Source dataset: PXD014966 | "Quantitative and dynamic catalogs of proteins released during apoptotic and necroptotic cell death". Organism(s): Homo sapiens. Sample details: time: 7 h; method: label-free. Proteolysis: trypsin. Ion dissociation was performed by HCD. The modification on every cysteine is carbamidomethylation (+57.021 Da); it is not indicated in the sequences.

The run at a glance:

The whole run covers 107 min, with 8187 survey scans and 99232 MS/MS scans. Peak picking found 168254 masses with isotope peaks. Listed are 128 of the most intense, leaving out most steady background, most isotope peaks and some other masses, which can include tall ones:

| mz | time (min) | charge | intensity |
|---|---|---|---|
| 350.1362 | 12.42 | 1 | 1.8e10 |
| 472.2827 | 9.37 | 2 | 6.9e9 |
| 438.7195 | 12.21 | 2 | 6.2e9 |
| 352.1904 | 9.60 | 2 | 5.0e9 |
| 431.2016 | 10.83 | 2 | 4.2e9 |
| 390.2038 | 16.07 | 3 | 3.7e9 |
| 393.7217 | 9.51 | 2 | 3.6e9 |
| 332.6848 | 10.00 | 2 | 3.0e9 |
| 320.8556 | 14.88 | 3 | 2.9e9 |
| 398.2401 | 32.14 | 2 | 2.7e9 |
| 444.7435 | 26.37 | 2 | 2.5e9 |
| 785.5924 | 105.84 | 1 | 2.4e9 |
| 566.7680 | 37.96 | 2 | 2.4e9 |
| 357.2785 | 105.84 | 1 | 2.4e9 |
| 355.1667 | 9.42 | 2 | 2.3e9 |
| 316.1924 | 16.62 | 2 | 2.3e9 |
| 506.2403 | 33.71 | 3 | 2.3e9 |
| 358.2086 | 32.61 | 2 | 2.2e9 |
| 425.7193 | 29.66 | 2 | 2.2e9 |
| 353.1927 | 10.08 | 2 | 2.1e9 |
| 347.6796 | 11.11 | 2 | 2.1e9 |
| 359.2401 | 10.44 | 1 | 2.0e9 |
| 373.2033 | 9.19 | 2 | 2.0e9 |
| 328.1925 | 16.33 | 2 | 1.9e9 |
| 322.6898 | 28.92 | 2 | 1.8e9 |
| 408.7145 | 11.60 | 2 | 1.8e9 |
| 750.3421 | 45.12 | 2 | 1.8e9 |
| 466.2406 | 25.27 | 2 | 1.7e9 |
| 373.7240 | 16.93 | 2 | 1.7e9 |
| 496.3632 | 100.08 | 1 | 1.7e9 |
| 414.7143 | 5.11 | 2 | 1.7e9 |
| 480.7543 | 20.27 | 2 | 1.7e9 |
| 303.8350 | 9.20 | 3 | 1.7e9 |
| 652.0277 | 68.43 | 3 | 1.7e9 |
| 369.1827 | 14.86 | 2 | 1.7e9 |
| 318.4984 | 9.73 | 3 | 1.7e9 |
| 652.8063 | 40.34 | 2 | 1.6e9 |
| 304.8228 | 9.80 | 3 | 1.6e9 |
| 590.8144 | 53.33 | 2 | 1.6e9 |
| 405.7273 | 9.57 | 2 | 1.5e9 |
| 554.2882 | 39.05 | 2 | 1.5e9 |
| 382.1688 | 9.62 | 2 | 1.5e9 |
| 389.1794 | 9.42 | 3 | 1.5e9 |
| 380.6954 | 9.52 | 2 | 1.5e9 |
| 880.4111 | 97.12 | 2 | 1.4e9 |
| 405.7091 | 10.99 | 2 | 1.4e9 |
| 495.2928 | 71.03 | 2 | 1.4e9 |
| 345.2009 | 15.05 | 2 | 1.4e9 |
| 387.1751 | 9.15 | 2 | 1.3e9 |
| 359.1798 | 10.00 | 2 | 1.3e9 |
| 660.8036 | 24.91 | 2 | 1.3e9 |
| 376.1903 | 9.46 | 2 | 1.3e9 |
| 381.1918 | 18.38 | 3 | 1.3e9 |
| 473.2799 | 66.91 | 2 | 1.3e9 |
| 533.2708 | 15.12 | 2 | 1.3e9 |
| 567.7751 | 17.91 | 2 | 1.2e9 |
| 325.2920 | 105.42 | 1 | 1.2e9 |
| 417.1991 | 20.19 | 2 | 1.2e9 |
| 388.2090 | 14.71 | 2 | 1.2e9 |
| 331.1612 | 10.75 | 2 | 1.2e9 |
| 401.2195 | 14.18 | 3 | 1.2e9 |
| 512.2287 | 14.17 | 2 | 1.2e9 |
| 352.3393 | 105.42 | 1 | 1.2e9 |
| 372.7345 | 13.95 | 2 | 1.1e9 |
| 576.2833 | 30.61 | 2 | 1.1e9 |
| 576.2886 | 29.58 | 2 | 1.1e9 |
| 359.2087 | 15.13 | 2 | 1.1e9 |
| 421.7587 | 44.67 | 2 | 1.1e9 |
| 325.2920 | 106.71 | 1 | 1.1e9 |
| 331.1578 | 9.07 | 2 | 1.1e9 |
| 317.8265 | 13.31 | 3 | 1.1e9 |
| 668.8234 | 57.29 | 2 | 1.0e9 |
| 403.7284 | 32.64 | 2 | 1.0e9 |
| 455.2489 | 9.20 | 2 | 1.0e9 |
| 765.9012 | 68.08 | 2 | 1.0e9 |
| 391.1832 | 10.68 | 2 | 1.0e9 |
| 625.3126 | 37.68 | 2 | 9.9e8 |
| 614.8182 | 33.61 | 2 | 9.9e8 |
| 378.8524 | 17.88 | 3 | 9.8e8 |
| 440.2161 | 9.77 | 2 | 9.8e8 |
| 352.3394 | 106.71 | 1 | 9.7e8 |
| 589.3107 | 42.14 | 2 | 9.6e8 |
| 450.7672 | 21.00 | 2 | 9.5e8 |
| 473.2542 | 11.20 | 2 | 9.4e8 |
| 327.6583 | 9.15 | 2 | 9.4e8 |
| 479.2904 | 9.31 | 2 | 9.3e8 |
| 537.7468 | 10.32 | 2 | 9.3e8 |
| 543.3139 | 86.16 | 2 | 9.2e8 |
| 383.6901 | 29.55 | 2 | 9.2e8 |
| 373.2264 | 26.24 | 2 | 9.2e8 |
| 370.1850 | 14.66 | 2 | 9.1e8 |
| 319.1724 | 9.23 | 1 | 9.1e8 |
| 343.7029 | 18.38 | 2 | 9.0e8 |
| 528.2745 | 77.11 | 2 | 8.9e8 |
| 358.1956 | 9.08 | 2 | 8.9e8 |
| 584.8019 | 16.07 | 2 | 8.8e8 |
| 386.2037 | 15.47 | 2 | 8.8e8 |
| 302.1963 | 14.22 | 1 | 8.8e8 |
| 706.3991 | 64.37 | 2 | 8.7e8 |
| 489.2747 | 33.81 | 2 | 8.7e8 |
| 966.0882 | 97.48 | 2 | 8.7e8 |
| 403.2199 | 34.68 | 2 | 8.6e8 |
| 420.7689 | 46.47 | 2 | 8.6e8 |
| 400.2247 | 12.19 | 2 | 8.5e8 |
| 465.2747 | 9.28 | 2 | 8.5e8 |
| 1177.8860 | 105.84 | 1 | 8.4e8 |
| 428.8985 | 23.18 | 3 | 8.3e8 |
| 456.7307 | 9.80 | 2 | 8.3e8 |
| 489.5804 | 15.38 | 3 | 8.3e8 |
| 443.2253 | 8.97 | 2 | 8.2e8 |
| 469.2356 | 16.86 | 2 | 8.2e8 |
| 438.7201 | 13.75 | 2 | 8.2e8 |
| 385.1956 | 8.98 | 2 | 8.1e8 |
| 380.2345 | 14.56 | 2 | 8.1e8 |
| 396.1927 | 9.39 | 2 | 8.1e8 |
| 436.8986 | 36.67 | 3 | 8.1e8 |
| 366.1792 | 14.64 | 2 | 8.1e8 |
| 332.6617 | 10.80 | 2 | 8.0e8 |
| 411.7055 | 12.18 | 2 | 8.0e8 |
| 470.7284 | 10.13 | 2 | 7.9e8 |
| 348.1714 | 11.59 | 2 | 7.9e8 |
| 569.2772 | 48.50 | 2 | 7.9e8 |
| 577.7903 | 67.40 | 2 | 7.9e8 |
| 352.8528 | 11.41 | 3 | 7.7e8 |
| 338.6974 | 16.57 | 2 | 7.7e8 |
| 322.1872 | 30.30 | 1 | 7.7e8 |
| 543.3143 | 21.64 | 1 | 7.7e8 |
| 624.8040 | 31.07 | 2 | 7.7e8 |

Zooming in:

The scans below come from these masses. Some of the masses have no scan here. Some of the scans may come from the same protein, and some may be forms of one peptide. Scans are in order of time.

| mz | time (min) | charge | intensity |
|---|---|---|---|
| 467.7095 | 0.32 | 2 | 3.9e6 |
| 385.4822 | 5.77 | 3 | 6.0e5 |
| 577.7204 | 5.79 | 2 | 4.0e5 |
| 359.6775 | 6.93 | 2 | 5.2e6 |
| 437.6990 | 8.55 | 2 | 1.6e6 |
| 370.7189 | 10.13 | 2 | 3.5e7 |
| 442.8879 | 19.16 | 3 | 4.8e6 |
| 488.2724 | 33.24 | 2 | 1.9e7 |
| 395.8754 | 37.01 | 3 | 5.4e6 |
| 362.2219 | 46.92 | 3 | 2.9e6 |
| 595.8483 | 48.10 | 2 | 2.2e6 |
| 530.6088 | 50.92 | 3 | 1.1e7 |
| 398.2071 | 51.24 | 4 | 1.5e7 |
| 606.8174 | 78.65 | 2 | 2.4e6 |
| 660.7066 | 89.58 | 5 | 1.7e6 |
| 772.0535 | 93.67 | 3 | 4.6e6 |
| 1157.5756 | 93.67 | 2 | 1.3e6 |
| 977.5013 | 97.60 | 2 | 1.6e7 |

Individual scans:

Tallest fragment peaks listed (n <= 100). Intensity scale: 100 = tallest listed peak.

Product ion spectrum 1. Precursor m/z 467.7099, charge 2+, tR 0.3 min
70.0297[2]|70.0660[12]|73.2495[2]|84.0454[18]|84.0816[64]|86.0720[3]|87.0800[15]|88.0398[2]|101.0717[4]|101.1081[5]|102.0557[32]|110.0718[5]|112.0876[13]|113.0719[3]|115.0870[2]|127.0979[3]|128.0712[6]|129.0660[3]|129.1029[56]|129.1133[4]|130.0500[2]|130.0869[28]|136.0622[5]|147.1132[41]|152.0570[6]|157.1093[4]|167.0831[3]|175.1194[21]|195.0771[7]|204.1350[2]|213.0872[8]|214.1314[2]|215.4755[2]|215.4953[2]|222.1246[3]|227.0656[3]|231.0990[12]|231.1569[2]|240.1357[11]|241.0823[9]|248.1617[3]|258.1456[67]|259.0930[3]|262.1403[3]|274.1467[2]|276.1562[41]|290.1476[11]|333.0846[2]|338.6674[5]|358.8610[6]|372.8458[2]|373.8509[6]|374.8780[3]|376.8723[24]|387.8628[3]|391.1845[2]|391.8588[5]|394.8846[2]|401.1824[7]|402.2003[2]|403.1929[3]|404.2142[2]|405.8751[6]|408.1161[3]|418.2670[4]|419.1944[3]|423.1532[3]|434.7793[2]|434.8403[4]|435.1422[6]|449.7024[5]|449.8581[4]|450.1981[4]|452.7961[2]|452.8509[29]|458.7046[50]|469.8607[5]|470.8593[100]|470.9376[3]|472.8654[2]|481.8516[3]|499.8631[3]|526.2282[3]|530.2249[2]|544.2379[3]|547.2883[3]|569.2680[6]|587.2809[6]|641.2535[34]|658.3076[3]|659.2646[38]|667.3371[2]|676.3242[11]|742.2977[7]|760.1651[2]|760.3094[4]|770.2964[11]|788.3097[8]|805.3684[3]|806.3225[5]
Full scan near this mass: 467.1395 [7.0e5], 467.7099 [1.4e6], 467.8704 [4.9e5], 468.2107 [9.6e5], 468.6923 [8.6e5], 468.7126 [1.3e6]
Ion assignments: {"258.1456": "y2-H2O", "84.0816": "imm(K-NH3)", "129.1029": "y1-H2O", "458.7046": "prec-H2O 2+", "147.1132": "y1", "276.1562": "y2", "659.2646": "b5", "641.2535": "b5-H2O", "102.0557": "a1", "130.0869": "y1-NH3", "84.0454": "imm(E-H2O)", "112.0876": "imm(R-NH3)", "231.0990": "a2", "770.2964": "b6-H2O", "676.3242": "y5", "241.0823": "b2-H2O", "788.3097": "b6", "401.1824": "internal ERD", "338.6674": "y5 2+", "101.1081": "imm(K)", "760.3094": "a6", "129.1133": "imm(R)", "547.2883": "y4", "526.2282": "b4-H2O", "403.1929": "y6 2+", "805.3684": "y6", "544.2379": "b4", "259.0930": "b2", "391.1845": "y3", "274.1467": "y4 2+", "530.2249": "internal EERD", "88.0398": "imm(D)"}
Interpretation: EEERDEK
Match probability: 99%
Source protein: DNA (cytosine-5)-methyltransferase 1 (DNMT1, P26358) (or a close relative)

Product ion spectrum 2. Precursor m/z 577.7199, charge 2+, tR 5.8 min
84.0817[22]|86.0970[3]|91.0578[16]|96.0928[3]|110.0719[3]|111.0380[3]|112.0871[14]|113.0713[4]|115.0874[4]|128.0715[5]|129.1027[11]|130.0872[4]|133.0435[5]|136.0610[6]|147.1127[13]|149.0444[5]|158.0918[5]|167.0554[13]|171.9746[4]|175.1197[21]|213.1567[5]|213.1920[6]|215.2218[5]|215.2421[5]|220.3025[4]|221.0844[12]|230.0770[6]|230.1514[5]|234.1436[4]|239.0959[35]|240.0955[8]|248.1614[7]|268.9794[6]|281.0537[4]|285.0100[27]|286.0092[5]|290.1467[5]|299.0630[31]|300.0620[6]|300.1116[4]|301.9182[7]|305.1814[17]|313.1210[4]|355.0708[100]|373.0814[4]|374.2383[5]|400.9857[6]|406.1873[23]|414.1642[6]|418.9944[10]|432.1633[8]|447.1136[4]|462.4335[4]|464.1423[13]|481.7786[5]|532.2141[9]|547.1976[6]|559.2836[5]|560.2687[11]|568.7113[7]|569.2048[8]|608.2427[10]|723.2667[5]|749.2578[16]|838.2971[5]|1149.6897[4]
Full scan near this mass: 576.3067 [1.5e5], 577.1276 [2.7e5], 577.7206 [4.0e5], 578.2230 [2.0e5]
Ion assignments: {"406.1873": "y3", "175.1197": "y1", "749.2578": "b6", "112.0871": "imm(R-NH3)", "608.2427": "y5", "569.2048": "prec-NH3 2+", "432.1633": "b3", "568.7113": "prec-H2O 2+", "547.1976": "b4", "838.2971": "y7", "158.0918": "y1-NH3", "133.0435": "a1", "723.2667": "y6", "300.1116": "b2-NH3"}
Interpretation: CRDDSDCAR
Match probability: 99%
Source protein: Disintegrin and metalloproteinase domain-containing protein 10 (ADAM10, O14672)

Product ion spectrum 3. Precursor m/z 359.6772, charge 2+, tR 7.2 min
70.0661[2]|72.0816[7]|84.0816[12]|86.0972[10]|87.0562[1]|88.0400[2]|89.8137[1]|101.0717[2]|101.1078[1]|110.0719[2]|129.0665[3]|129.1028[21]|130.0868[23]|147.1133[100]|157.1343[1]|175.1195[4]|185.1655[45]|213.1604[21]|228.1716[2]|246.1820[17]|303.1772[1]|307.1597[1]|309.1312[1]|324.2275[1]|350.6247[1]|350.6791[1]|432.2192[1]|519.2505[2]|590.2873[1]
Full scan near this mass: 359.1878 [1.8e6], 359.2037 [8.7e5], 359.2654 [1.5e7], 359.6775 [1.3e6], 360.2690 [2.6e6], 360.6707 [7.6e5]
Ion assignments: {"175.1195": "y1", "129.0665": "b2", "101.0717": "a2", "519.2505": "y5", "303.1772": "y3", "590.2873": "y6", "432.2192": "y4"}
Interpretation: GAASEAGR
Match probability: 90%
Source protein: Protein FAM50A (FAM50A, Q14320)

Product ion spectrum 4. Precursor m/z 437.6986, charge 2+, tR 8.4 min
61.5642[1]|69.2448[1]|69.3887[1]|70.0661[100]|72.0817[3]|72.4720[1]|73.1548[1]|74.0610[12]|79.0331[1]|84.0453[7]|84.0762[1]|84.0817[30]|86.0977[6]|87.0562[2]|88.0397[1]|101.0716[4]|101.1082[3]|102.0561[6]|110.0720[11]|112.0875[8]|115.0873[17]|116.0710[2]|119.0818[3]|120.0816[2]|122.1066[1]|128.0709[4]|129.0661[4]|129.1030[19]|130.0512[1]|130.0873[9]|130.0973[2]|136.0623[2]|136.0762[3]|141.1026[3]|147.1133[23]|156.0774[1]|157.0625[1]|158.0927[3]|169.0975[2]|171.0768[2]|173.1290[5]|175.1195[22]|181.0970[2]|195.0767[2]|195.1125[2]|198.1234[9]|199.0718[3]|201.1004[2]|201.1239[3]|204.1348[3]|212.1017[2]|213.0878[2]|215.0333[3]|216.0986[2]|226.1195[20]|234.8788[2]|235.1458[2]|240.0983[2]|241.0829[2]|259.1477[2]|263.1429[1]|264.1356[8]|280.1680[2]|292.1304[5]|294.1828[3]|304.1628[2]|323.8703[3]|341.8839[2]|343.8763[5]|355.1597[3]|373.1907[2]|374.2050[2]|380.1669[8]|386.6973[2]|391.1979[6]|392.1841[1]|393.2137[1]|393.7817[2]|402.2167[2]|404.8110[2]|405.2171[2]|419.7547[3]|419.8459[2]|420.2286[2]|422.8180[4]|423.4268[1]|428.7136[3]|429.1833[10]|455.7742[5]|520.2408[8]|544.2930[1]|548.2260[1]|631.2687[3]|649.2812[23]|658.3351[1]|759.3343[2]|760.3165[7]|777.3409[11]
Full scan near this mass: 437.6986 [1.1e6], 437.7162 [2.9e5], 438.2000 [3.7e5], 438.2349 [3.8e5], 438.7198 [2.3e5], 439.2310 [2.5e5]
Ion assignments: {"70.0661": "imm(P)", "649.2812": "y5", "175.1195": "y1", "226.1195": "b2", "777.3409": "y6", "429.1833": "prec-NH3 2+", "198.1234": "a2", "112.0875": "imm(R-NH3)", "520.2408": "y4", "380.1669": "y6-H2O 2+", "84.0453": "imm(E-H2O)", "760.3165": "y6-NH3", "102.0561": "imm(E)", "391.1979": "y3", "101.0716": "imm(Q)", "355.1597": "b3", "631.2687": "y5-H2O", "158.0927": "y1-NH3", "759.3343": "y6-H2O", "304.1628": "y2"}
Interpretation: PQEESER
Match probability: 99%
Source protein: DNA (cytosine-5)-methyltransferase 1 (DNMT1, P26358)

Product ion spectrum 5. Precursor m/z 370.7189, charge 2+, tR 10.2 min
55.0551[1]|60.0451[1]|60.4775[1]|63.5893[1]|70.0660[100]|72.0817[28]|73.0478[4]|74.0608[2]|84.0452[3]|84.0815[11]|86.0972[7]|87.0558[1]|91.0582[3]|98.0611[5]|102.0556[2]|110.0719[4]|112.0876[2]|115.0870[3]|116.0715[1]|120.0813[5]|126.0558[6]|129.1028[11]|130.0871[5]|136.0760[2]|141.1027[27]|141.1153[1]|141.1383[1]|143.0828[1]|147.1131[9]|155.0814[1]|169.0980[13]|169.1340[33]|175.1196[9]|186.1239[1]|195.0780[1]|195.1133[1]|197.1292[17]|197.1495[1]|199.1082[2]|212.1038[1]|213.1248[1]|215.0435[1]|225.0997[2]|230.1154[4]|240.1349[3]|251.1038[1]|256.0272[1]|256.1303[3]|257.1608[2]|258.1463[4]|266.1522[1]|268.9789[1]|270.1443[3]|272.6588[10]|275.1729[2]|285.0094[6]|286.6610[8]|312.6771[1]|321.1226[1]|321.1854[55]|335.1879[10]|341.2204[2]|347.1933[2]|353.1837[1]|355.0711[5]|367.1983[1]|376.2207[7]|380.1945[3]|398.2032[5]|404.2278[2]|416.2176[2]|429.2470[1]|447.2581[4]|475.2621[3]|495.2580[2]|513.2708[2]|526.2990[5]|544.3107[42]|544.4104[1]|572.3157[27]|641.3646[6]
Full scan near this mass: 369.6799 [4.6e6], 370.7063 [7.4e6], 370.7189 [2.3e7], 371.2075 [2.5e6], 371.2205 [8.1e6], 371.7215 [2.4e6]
Ion assignments: {"70.0660": "imm(P)", "321.1854": "y6 2+", "544.3107": "y5", "169.1340": "a2", "72.0817": "imm(V)", "141.1027": "internal PA-CO", "197.1292": "b2", "169.0980": "internal PA", "129.1028": "y1-H2O", "84.0815": "imm(K-NH3)", "272.6588": "y5 2+", "147.1131": "y1", "376.2207": "y3", "641.3646": "y6", "130.0871": "y1-NH3", "526.2990": "y5-H2O", "398.2032": "internal PATQ", "447.2581": "y4", "230.1154": "internal TQ", "258.1463": "y2-NH3", "270.1443": "internal PAT", "84.0452": "imm(Q-NH3)", "275.1729": "y2", "74.0608": "imm(T)", "495.2580": "internal PPATQ", "257.1608": "y2-H2O", "367.1983": "internal PPAT", "266.1522": "internal PPA", "429.2470": "y4-H2O", "212.1038": "internal TQ-H2O", "195.1133": "internal PP"}
Interpretation: VPPATQK
Match probability: 99%
Source protein: Hsc70-interacting protein (ST13, P50502) (or a close relative)

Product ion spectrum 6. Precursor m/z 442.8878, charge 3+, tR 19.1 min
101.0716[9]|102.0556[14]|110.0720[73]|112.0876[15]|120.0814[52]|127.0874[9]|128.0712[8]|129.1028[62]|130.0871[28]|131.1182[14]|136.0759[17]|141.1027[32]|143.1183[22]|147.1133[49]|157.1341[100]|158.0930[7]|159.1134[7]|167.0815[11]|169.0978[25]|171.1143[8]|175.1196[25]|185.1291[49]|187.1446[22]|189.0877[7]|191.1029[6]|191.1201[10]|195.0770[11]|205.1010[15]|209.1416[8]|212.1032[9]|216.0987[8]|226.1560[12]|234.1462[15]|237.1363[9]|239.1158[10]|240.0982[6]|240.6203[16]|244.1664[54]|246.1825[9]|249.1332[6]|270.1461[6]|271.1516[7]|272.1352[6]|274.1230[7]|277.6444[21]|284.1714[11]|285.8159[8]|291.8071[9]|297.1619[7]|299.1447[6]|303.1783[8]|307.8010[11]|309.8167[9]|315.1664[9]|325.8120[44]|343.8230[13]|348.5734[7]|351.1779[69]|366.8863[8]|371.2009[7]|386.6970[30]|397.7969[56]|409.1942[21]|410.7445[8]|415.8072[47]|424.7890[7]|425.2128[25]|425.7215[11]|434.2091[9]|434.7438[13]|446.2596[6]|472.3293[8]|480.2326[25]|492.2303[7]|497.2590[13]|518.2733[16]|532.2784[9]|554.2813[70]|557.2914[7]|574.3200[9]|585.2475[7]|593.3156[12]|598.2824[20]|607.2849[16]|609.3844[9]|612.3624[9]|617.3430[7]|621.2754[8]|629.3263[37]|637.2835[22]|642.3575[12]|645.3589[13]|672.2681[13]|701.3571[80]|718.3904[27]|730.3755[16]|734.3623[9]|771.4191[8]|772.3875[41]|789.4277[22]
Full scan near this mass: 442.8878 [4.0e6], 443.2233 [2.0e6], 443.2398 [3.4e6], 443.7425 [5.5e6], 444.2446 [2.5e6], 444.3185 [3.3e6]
Ion assignments: {"110.0720": "imm(H)", "129.1028": "y1-H2O", "244.1664": "y2", "147.1133": "y1", "629.3263": "y6", "130.0871": "y1-NH3", "425.2128": "y8-H2O 2+", "598.2824": "y11-H2O 2+", "518.2733": "y10-H2O 2+", "730.3755": "y7", "607.2849": "y11 2+", "226.1560": "y2-H2O", "532.2784": "y5", "315.1664": "y6 2+", "274.1230": "b2", "299.1447": "b5 2+"}
Interpretation: ICSVHTPSSNPK
Match probability: 99%
Source protein: Disintegrin and metalloproteinase domain-containing protein 10 (ADAM10, O14672)

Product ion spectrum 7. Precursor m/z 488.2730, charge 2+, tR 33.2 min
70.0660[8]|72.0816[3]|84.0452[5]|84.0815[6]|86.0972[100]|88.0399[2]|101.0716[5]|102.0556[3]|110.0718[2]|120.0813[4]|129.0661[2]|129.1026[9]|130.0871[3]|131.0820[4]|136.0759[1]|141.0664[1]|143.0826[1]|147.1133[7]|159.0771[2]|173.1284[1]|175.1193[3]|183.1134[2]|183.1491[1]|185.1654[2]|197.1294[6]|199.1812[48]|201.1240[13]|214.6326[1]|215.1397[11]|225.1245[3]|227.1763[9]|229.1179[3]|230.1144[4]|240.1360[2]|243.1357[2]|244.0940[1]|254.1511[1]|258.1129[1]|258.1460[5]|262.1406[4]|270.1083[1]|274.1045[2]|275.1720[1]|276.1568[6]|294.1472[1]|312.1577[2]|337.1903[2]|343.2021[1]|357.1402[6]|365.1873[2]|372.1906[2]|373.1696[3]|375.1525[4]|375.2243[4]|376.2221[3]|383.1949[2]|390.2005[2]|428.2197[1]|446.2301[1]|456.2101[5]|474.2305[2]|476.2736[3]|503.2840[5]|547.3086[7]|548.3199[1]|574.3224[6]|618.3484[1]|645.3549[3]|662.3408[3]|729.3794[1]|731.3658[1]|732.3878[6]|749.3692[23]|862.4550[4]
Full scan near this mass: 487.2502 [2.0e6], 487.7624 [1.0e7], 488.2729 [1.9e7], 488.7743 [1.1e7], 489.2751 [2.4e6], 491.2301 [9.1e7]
Ion assignments: {"86.0972": "imm(L/I)", "199.1812": "a2", "749.3692": "y7", "201.1240": "internal LS", "129.1026": "y1-H2O", "227.1763": "b2", "547.3086": "y5", "147.1133": "y1", "276.1568": "y2", "84.0815": "imm(K-NH3)", "258.1460": "y2-H2O", "84.0452": "imm(E-H2O)", "375.1525": "internal SDAT", "375.2243": "y3", "862.4550": "y8", "102.0556": "imm(E)", "72.0816": "imm(V)", "662.3408": "y6", "229.1179": "internal VE", "130.0871": "y1-NH3", "476.2736": "y4", "183.1134": "internal LS-H2O", "88.0399": "imm(D)", "274.1045": "internal SDA", "731.3658": "y7-H2O", "173.1284": "internal LS-CO"}
Interpretation: LLSDATVEK
Match probability: 99%
Source protein: Protein FAM50A (FAM50A, Q14320)

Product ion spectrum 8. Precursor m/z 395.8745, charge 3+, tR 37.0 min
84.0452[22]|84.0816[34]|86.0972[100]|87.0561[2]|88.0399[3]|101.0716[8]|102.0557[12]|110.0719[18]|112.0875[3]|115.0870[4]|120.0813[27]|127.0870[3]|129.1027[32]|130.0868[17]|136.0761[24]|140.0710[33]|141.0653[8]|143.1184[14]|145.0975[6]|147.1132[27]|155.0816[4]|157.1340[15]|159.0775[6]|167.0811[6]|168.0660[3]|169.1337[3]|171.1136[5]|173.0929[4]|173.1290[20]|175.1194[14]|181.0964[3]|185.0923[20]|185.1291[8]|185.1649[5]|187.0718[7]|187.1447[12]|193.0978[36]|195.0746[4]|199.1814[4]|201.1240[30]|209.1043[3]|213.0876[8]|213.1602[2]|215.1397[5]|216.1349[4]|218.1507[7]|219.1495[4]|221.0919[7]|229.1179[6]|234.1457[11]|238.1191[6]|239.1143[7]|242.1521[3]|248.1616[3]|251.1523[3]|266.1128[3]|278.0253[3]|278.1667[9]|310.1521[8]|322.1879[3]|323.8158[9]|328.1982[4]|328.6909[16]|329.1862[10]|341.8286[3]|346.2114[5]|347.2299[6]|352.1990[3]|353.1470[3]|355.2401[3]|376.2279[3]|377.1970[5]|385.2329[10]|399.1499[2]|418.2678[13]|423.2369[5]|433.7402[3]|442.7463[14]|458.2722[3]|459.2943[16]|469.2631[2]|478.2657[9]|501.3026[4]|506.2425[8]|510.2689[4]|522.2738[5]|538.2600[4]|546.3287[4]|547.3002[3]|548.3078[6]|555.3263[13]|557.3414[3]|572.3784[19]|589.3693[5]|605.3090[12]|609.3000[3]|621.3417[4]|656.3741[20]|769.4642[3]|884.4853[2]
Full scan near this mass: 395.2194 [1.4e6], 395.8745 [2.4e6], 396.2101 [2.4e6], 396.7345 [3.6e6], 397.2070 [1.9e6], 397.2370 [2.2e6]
Ion assignments: {"86.0972": "imm(L/I)", "84.0816": "imm(K-NH3)", "129.1027": "y1-H2O", "201.1240": "y4-NH3 2+", "147.1132": "y1", "84.0452": "imm(E-H2O)", "656.3741": "y6", "110.0719": "imm(H)", "130.0868": "y1-NH3", "328.6909": "y6 2+", "442.7463": "y8 2+", "418.2678": "y4", "555.3263": "y5", "102.0557": "a1", "234.1457": "y2", "385.2329": "y7 2+", "478.2657": "y9 2+", "278.1667": "y5 2+", "213.0876": "b2-H2O", "310.1521": "internal THA", "347.2299": "y3", "423.2369": "internal ITHA", "216.1349": "y2-H2O", "433.7402": "y8-H2O 2+", "88.0399": "imm(D)", "352.1990": "internal ITH", "322.1879": "internal HAL", "769.4642": "y7", "376.2279": "y7-H2O 2+", "884.4853": "y8", "469.2631": "y9-H2O 2+", "399.1499": "b4-H2O"}
Interpretation: ETADITHALSK
Match probability: 99%
Source protein: Rab3 GTPase-activating protein catalytic subunit (RAB3GAP1, Q15042)

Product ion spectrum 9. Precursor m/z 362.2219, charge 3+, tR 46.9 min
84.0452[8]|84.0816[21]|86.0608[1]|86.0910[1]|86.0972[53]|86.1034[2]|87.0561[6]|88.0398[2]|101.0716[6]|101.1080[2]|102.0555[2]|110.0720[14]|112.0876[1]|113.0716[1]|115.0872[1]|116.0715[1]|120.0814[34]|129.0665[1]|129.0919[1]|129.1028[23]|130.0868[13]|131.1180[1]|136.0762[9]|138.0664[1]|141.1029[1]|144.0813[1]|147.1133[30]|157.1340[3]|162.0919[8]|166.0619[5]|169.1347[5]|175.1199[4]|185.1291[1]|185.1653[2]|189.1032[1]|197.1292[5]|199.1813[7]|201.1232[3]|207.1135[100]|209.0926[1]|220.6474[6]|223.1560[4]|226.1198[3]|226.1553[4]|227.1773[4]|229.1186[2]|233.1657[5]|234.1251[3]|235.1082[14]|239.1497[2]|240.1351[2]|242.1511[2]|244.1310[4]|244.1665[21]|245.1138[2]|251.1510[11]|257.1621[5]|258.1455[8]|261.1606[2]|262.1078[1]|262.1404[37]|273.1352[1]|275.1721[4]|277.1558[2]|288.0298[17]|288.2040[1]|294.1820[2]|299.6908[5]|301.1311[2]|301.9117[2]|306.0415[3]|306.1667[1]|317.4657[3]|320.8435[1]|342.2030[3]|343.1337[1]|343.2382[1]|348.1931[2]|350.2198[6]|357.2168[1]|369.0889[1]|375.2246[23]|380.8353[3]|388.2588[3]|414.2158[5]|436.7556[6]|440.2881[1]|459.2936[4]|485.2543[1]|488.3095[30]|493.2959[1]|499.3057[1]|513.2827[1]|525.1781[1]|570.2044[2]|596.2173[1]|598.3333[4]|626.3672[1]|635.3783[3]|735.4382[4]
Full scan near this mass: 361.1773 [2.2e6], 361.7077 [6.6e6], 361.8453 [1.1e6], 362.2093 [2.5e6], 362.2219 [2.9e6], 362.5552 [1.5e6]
Ion assignments: {"86.0972": "imm(L/I)", "147.1133": "y1", "129.1028": "y1-H2O", "84.0816": "imm(K-NH3)", "110.0720": "imm(H)", "130.0868": "y1-NH3", "136.0762": "imm(Y)", "84.0452": "imm(Q-NH3)", "258.1455": "y2-NH3", "101.0716": "imm(Q)", "350.2198": "b3", "436.7556": "y7 2+", "257.1621": "y2-H2O", "414.2158": "internal LHY", "735.4382": "y6", "275.1721": "y2", "459.2936": "y4", "388.2588": "y3", "101.1080": "imm(K)", "185.1653": "a2", "348.1931": "internal YLA", "513.2827": "b4", "493.2959": "y8 2+", "485.2543": "internal HYLA", "626.3672": "b5"}
Interpretation: VLHYLAIQK
Match probability: 99%
Source protein: Rab3 GTPase-activating protein catalytic subunit (RAB3GAP1, Q15042)

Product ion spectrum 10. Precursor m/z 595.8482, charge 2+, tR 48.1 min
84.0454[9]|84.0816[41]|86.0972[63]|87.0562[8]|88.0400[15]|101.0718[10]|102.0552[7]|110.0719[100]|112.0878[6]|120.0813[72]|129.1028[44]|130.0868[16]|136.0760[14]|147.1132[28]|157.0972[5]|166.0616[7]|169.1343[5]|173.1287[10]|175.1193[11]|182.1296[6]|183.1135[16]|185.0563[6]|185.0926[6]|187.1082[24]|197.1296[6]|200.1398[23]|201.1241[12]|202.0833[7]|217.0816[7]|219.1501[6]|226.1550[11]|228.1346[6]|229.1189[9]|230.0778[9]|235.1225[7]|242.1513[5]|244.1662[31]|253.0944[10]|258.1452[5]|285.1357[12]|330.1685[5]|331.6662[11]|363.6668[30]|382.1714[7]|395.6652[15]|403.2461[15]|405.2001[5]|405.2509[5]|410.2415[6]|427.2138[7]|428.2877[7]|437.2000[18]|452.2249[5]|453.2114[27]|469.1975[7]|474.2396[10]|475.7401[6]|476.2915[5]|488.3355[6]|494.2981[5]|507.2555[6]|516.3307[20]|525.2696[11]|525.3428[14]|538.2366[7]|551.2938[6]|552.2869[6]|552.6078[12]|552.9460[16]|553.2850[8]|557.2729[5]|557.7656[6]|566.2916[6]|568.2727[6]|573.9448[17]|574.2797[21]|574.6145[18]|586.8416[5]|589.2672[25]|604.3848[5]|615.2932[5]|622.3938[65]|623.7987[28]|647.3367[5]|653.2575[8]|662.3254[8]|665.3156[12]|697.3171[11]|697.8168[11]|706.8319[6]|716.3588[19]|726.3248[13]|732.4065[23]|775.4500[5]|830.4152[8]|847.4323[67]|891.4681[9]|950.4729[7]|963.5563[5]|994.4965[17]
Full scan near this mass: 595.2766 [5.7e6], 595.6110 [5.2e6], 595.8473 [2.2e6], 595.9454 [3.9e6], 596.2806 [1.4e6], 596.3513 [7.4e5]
Ion assignments: {"622.3938": "y6", "86.0972": "imm(L/I)", "129.1028": "y1-H2O", "84.0816": "imm(K-NH3)", "147.1132": "y1", "453.2114": "b5-NH3", "200.1398": "a2", "130.0868": "y1-NH3", "525.3428": "y5", "201.1241": "y2-NH3", "101.0718": "a1", "84.0454": "imm(Q-NH3)", "87.0562": "imm(N)", "428.2877": "y4", "382.1714": "b4-NH3", "228.1346": "b2", "551.2938": "b6-H2O", "452.2249": "b5-H2O", "963.5563": "y10", "586.8416": "prec-H2O 2+", "476.2915": "internal PPPLA", "405.2509": "internal PPPL"}
Interpretation: QVGNAVPPPLAK
Match probability: 90%
Source protein: DNA (cytosine-5)-methyltransferase 1 (DNMT1, P26358)
Likely co-fragmented peptide: RVFITDDFHDM[Oxidation]M[Oxidation]PK [z=3] - y2 244.1662, b3 403.2461, b4 516.3307, y4 538.2366, b6 732.4065, b7 847.4323, b8 994.4965

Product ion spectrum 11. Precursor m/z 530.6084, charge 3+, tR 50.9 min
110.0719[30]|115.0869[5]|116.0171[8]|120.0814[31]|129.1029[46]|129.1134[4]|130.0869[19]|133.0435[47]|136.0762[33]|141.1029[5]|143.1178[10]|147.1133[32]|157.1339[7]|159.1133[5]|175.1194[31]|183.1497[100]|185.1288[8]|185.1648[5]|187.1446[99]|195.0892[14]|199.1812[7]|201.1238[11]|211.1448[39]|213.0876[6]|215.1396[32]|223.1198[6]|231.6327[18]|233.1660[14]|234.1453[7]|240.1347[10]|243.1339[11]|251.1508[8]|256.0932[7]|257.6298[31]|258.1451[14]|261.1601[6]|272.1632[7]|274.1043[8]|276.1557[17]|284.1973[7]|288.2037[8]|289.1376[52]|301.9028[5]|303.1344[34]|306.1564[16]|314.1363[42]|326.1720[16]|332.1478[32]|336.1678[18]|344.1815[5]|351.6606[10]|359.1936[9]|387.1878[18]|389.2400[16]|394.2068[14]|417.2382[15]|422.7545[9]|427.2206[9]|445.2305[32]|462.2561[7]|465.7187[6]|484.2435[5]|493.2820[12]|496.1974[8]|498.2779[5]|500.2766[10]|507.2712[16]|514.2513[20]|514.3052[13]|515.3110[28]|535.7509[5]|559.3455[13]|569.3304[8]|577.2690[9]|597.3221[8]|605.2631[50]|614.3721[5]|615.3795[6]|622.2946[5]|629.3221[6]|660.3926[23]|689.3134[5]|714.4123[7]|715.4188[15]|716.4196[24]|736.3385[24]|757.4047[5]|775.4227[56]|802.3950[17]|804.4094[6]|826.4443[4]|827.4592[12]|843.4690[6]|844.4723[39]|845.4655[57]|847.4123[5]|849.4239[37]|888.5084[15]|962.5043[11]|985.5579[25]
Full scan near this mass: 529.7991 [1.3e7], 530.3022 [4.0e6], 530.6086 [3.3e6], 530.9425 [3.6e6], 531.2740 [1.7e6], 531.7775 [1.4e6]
Ion assignments: {"775.4227": "y7", "605.2631": "b5", "133.0435": "imm(C(cam))", "129.1029": "y1-H2O", "314.1363": "b3-H2O", "303.1344": "b5 2+", "332.1478": "b3", "147.1133": "y1", "445.2305": "b4", "110.0719": "imm(H)", "985.5579": "y9", "660.3926": "y6", "130.0869": "y1-NH3", "387.1878": "internal IDTG", "276.1557": "y2", "326.1720": "internal PID", "389.2400": "y3", "417.2382": "a4", "888.5084": "y8", "258.1451": "y2-H2O", "195.0892": "b2", "559.3455": "y5", "493.2820": "y9 2+", "351.6606": "b6 2+", "577.2690": "a5", "427.2206": "b4-H2O", "274.1043": "internal DTG", "597.3221": "internal PIDTGL", "284.1973": "internal GLI", "272.1632": "internal TGL", "256.0932": "internal DTG-H2O", "465.7187": "b8 2+", "223.1198": "b4 2+", "535.7509": "b10-H2O 2+", "484.2435": "internal PIDTG", "757.4047": "y7-H2O"}
Interpretation: HGHLCPIDTGLIEK
Match probability: 99%
Source protein: DNA (cytosine-5)-methyltransferase 1 (DNMT1, P26358)

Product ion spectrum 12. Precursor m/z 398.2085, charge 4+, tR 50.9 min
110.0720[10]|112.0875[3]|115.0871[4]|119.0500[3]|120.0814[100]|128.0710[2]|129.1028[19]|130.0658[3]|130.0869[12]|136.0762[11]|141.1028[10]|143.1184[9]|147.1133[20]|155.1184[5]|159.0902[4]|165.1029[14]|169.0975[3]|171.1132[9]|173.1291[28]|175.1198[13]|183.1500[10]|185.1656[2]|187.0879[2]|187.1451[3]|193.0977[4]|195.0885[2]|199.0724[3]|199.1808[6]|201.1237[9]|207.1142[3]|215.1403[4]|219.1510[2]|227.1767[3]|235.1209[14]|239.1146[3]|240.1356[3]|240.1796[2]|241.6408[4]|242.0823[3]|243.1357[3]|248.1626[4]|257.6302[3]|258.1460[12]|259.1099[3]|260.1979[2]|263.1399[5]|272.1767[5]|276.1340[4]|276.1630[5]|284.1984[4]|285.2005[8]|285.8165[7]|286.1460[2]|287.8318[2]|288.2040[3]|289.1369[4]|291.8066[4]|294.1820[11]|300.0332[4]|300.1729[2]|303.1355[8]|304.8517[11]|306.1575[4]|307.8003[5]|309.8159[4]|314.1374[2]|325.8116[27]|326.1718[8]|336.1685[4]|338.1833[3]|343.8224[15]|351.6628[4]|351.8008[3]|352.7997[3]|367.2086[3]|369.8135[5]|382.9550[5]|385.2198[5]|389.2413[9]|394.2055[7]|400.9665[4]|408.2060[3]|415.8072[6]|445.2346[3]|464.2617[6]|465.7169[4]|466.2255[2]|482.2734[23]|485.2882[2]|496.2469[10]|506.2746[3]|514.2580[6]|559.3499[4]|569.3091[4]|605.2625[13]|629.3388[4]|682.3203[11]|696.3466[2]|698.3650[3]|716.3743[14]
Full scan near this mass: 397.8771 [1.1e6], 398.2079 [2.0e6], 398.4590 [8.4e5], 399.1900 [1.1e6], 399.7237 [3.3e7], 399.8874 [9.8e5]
The same neutral mass as scan 11, in a different charge state and at about the same time. Recurring here: that scan's b4, b5, b5 2+, b6 2+, b8 2+, y1, y3 and y5.
Ion assignments: {"147.1133": "y1", "129.1028": "y1-H2O", "605.2625": "b5", "130.0869": "y1-NH3", "258.1460": "y2-H2O", "110.0720": "imm(H)", "389.2413": "y3", "303.1355": "b5 2+", "465.7169": "b8 2+", "559.3499": "y5", "351.6628": "b6 2+", "408.2060": "b7 2+", "445.2346": "b4", "698.3650": "y12 2+", "130.0658": "y2-NH3 2+", "314.1374": "b3-H2O", "195.0885": "b2"}
Interpretation: HGHLCPIDTGLIEK
Match probability: 99%
Source protein: DNA (cytosine-5)-methyltransferase 1 (DNMT1, P26358)

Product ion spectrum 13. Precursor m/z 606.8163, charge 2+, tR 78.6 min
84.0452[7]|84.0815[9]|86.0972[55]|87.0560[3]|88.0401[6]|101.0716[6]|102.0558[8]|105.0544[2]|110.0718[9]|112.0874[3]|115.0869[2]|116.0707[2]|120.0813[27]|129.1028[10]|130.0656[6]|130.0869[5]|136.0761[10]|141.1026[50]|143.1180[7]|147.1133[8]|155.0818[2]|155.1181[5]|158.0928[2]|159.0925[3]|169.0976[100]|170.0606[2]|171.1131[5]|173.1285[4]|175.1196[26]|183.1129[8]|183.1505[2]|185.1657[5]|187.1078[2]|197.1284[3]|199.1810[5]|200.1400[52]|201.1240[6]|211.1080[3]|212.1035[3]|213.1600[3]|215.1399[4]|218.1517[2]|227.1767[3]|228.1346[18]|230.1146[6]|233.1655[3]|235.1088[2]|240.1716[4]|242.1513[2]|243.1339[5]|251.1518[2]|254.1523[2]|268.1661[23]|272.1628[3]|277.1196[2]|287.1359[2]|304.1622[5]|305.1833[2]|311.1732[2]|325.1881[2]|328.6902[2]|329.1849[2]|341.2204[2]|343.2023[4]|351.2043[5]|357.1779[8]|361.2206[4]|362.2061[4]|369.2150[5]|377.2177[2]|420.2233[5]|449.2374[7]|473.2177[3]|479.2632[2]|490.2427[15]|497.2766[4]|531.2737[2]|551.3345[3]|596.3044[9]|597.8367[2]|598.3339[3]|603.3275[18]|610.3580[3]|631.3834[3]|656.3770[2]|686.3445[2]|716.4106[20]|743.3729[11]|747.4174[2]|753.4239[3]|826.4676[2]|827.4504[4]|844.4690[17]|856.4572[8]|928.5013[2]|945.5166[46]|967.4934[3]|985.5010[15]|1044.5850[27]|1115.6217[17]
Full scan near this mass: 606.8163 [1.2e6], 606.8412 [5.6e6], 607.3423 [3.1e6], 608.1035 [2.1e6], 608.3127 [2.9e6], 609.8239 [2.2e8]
Ion assignments: {"86.0972": "imm(L/I)", "200.1400": "a2", "120.0813": "imm(F)", "228.1346": "b2", "985.5010": "y9", "743.3729": "y7", "129.1028": "y1-H2O", "84.0815": "imm(K-NH3)", "596.3044": "y6", "147.1133": "y1", "357.1779": "b3", "102.0558": "imm(E)", "856.4572": "y8", "449.2374": "y5", "84.0452": "imm(E-H2O)", "201.1240": "y2-NH3", "130.0869": "y1-NH3", "420.2233": "y8-NH3 2+", "362.2061": "y4", "87.0560": "a1", "967.4934": "y9-H2O", "211.1080": "b2-NH3", "329.1849": "a3", "305.1833": "y3", "218.1517": "y2"}
Interpretation: NIELFFSGSAK
Match probability: 99%
Source protein: DNA (cytosine-5)-methyltransferase 1 (DNMT1, P26358)

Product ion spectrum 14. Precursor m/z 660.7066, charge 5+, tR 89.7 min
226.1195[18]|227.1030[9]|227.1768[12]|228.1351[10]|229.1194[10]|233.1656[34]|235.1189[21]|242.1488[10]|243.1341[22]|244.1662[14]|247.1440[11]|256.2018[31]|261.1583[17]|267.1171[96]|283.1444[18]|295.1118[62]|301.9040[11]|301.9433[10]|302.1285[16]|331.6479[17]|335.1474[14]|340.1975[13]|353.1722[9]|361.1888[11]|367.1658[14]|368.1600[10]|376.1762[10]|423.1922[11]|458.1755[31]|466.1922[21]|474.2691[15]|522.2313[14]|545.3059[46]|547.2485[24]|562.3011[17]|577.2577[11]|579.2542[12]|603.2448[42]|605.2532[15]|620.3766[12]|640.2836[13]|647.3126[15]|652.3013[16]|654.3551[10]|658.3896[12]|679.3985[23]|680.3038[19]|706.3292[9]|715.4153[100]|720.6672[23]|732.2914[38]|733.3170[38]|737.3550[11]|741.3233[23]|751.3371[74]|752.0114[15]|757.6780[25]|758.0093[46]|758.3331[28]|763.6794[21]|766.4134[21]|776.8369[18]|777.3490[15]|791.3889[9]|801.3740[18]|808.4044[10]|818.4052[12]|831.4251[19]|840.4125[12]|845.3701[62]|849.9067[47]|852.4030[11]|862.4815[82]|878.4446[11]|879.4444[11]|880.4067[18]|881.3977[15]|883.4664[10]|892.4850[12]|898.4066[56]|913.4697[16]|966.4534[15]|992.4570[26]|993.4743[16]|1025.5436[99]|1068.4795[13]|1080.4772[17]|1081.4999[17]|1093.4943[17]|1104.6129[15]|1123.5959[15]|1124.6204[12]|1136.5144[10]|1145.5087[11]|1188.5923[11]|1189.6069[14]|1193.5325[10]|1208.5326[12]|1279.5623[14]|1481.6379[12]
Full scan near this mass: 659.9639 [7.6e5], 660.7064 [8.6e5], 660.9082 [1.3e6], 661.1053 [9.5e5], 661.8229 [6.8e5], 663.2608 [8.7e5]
Ion assignments: no assignments
Interpretation: unknown

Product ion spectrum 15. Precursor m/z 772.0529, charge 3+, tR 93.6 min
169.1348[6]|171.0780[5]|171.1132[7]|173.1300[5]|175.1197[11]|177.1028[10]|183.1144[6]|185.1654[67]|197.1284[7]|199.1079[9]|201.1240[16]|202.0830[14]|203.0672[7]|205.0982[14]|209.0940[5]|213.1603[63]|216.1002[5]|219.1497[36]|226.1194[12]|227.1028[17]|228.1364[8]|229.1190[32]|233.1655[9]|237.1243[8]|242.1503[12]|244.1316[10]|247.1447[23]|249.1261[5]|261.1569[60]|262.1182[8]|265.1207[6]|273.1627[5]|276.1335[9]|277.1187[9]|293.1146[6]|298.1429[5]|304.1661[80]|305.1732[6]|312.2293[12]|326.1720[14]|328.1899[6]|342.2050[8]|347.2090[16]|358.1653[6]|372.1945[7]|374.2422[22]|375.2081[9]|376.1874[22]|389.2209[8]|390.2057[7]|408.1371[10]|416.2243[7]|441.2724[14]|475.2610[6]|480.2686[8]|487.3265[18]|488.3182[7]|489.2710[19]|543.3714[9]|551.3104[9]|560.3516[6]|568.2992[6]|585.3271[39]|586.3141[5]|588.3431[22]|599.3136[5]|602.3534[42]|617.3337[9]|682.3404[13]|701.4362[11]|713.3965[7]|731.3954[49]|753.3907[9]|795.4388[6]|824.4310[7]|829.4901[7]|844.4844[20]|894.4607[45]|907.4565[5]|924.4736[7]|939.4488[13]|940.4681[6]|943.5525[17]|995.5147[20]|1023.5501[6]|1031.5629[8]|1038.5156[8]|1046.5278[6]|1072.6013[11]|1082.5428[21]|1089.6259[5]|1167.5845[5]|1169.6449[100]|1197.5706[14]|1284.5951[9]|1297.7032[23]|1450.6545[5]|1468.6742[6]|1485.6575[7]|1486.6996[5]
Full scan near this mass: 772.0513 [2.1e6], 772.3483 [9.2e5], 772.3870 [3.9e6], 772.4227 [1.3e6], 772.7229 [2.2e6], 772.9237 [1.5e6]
Ion assignments: {"185.1654": "a2", "213.1603": "b2", "261.1569": "y2", "731.3954": "y6", "894.4607": "y7", "602.3534": "y5", "585.3271": "y5-NH3", "374.2422": "y3", "588.3431": "b5", "376.1874": "internal VEF", "1082.5428": "y9", "995.5147": "y8", "489.2710": "internal VEFL", "487.3265": "y4", "441.2724": "b4", "1197.5706": "y10", "312.2293": "b3", "244.1316": "y2-NH3", "1284.5951": "y11", "389.2209": "internal FLQ", "342.2050": "internal DLI", "829.4901": "b7", "372.1945": "internal EFL-H2O", "390.2057": "internal EFL", "358.1653": "internal EDL", "328.1899": "internal VVE", "475.2610": "internal VVEF"}
Interpretation: IVVEFLQSNSDSTYEDLINK
Match probability: 99%
Source protein: DNA (cytosine-5)-methyltransferase 1 (DNMT1, P26358)
Likely co-fragmented peptide: VFGAPEVLENLEVK [z=2] - b2 247.1447, b3 304.1661, y7 844.4844, y8 943.5525, y10 1169.6449, y12 1297.7032

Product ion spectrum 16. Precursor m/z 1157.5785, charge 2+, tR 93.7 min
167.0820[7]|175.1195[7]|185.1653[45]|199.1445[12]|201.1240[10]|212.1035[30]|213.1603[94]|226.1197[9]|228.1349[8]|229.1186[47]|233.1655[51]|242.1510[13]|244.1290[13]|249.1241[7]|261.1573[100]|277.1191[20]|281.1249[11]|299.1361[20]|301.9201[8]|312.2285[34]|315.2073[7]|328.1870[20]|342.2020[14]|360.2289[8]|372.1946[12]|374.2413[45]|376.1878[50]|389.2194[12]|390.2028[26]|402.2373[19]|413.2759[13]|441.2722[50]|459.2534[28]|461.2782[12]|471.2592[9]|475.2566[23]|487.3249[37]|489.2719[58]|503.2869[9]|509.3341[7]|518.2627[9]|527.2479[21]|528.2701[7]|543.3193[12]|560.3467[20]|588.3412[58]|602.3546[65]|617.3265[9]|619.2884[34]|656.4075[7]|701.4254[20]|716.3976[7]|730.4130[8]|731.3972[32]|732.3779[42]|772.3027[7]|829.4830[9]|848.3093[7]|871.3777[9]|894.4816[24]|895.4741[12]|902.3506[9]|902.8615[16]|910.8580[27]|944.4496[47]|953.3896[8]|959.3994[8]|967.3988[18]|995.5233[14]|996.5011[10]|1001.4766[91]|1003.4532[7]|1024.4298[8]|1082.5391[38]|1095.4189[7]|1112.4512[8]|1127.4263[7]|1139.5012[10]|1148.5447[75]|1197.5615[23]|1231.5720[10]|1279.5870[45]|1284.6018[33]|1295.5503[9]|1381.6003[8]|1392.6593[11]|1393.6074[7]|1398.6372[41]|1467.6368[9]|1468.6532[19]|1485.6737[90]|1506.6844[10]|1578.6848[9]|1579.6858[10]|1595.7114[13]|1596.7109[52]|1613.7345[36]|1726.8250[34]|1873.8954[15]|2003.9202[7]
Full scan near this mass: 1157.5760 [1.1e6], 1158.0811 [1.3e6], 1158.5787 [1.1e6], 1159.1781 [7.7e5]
The same neutral mass as scan 15, in a different charge state and at about the same time. Recurring here: scan 15's y2, y3, y4, y5, y6, y9, y10 and y11.
Ion assignments: {"261.1573": "y2", "213.1603": "b2", "1485.6737": "y13", "602.3546": "y5", "489.2719": "internal VEFL", "588.3412": "b5", "1596.7109": "y14-NH3", "441.2722": "b4", "376.1878": "internal VEF", "229.1186": "internal VE", "374.2413": "y3", "185.1653": "a2", "1398.6372": "y12", "1082.5391": "y9", "487.3249": "y4", "1613.7345": "y14", "312.2285": "b3", "1726.8250": "y15", "1284.6018": "y11", "731.3972": "y6", "390.2028": "internal EFL", "475.2566": "internal VVEF", "1197.5615": "y10", "277.1191": "internal EF", "328.1870": "internal VVE", "701.4254": "b6", "560.3467": "a5", "1468.6532": "y13-NH3", "1873.8954": "y16", "342.2020": "internal DLI", "242.1510": "internal LQ", "244.1290": "y2-NH3", "1595.7114": "y14-H2O", "413.2759": "a4", "372.1946": "internal EFL-H2O", "389.2194": "internal FLQ", "199.1445": "internal VV", "201.1240": "internal VE-CO", "518.2627": "internal EFLQ", "829.4830": "b7", "1381.6003": "y12-NH3", "228.1349": "internal IN", "249.1241": "internal EF-CO"}
Interpretation: IVVEFLQSNSDSTYEDLINK
Match probability: 99%
Source protein: DNA (cytosine-5)-methyltransferase 1 (DNMT1, P26358)

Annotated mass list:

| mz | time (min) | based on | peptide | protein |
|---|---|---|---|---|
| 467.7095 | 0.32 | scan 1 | EEERDEK | DNMT1 (or a close relative) |
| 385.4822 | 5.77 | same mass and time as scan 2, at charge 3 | CRDDSDCAR | ADAM10 |
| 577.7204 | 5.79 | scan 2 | CRDDSDCAR | ADAM10 |
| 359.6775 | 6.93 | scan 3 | GAASEAGR | FAM50A |
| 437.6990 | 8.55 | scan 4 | PQEESER | DNMT1 |
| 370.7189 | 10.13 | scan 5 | VPPATQK | ST13 (or a close relative) |
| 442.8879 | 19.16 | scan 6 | ICSVHTPSSNPK | ADAM10 |
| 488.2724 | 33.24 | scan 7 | LLSDATVEK | FAM50A |
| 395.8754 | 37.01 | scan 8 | ETADITHALSK | RAB3GAP1 |
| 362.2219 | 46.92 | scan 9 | VLHYLAIQK | RAB3GAP1 |
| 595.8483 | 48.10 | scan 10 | QVGNAVPPPLAK | DNMT1 |
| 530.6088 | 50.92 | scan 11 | HGHLCPIDTGLIEK | DNMT1 |
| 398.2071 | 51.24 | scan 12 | HGHLCPIDTGLIEK | DNMT1 |
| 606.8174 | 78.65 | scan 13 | NIELFFSGSAK | DNMT1 |
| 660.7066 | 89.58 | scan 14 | unknown | - |
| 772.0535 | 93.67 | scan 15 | IVVEFLQSNSDSTYEDLINK | DNMT1 |
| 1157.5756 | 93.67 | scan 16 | IVVEFLQSNSDSTYEDLINK | DNMT1 |
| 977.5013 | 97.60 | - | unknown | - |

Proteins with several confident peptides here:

- Scans 1, 4, 10, 11, 12, 13, 15 and 16: 6 peptides of DNA (cytosine-5)-methyltransferase 1 (DNMT1, P26358). These scans cover residues 180-186, 234-240, 416-440, 511-530 and 1575-1586 of its 1616 residues. 1 of the peptides could also come from a close relative.
- Scans 2 and 6: 2 peptides of Disintegrin and metalloproteinase domain-containing protein 10 (ADAM10, O14672). These scans cover residues 524-532 and 698-709 of its 748 residues.
- Scans 3 and 7: 2 peptides of Protein FAM50A (FAM50A, Q14320). These scans cover residues 6-13 and 290-298 of its 339 residues.
- Scans 8 and 9: 2 peptides of Rab3 GTPase-activating protein catalytic subunit (RAB3GAP1, Q15042). These scans cover residues 356-366 and 764-772 of its 981 residues.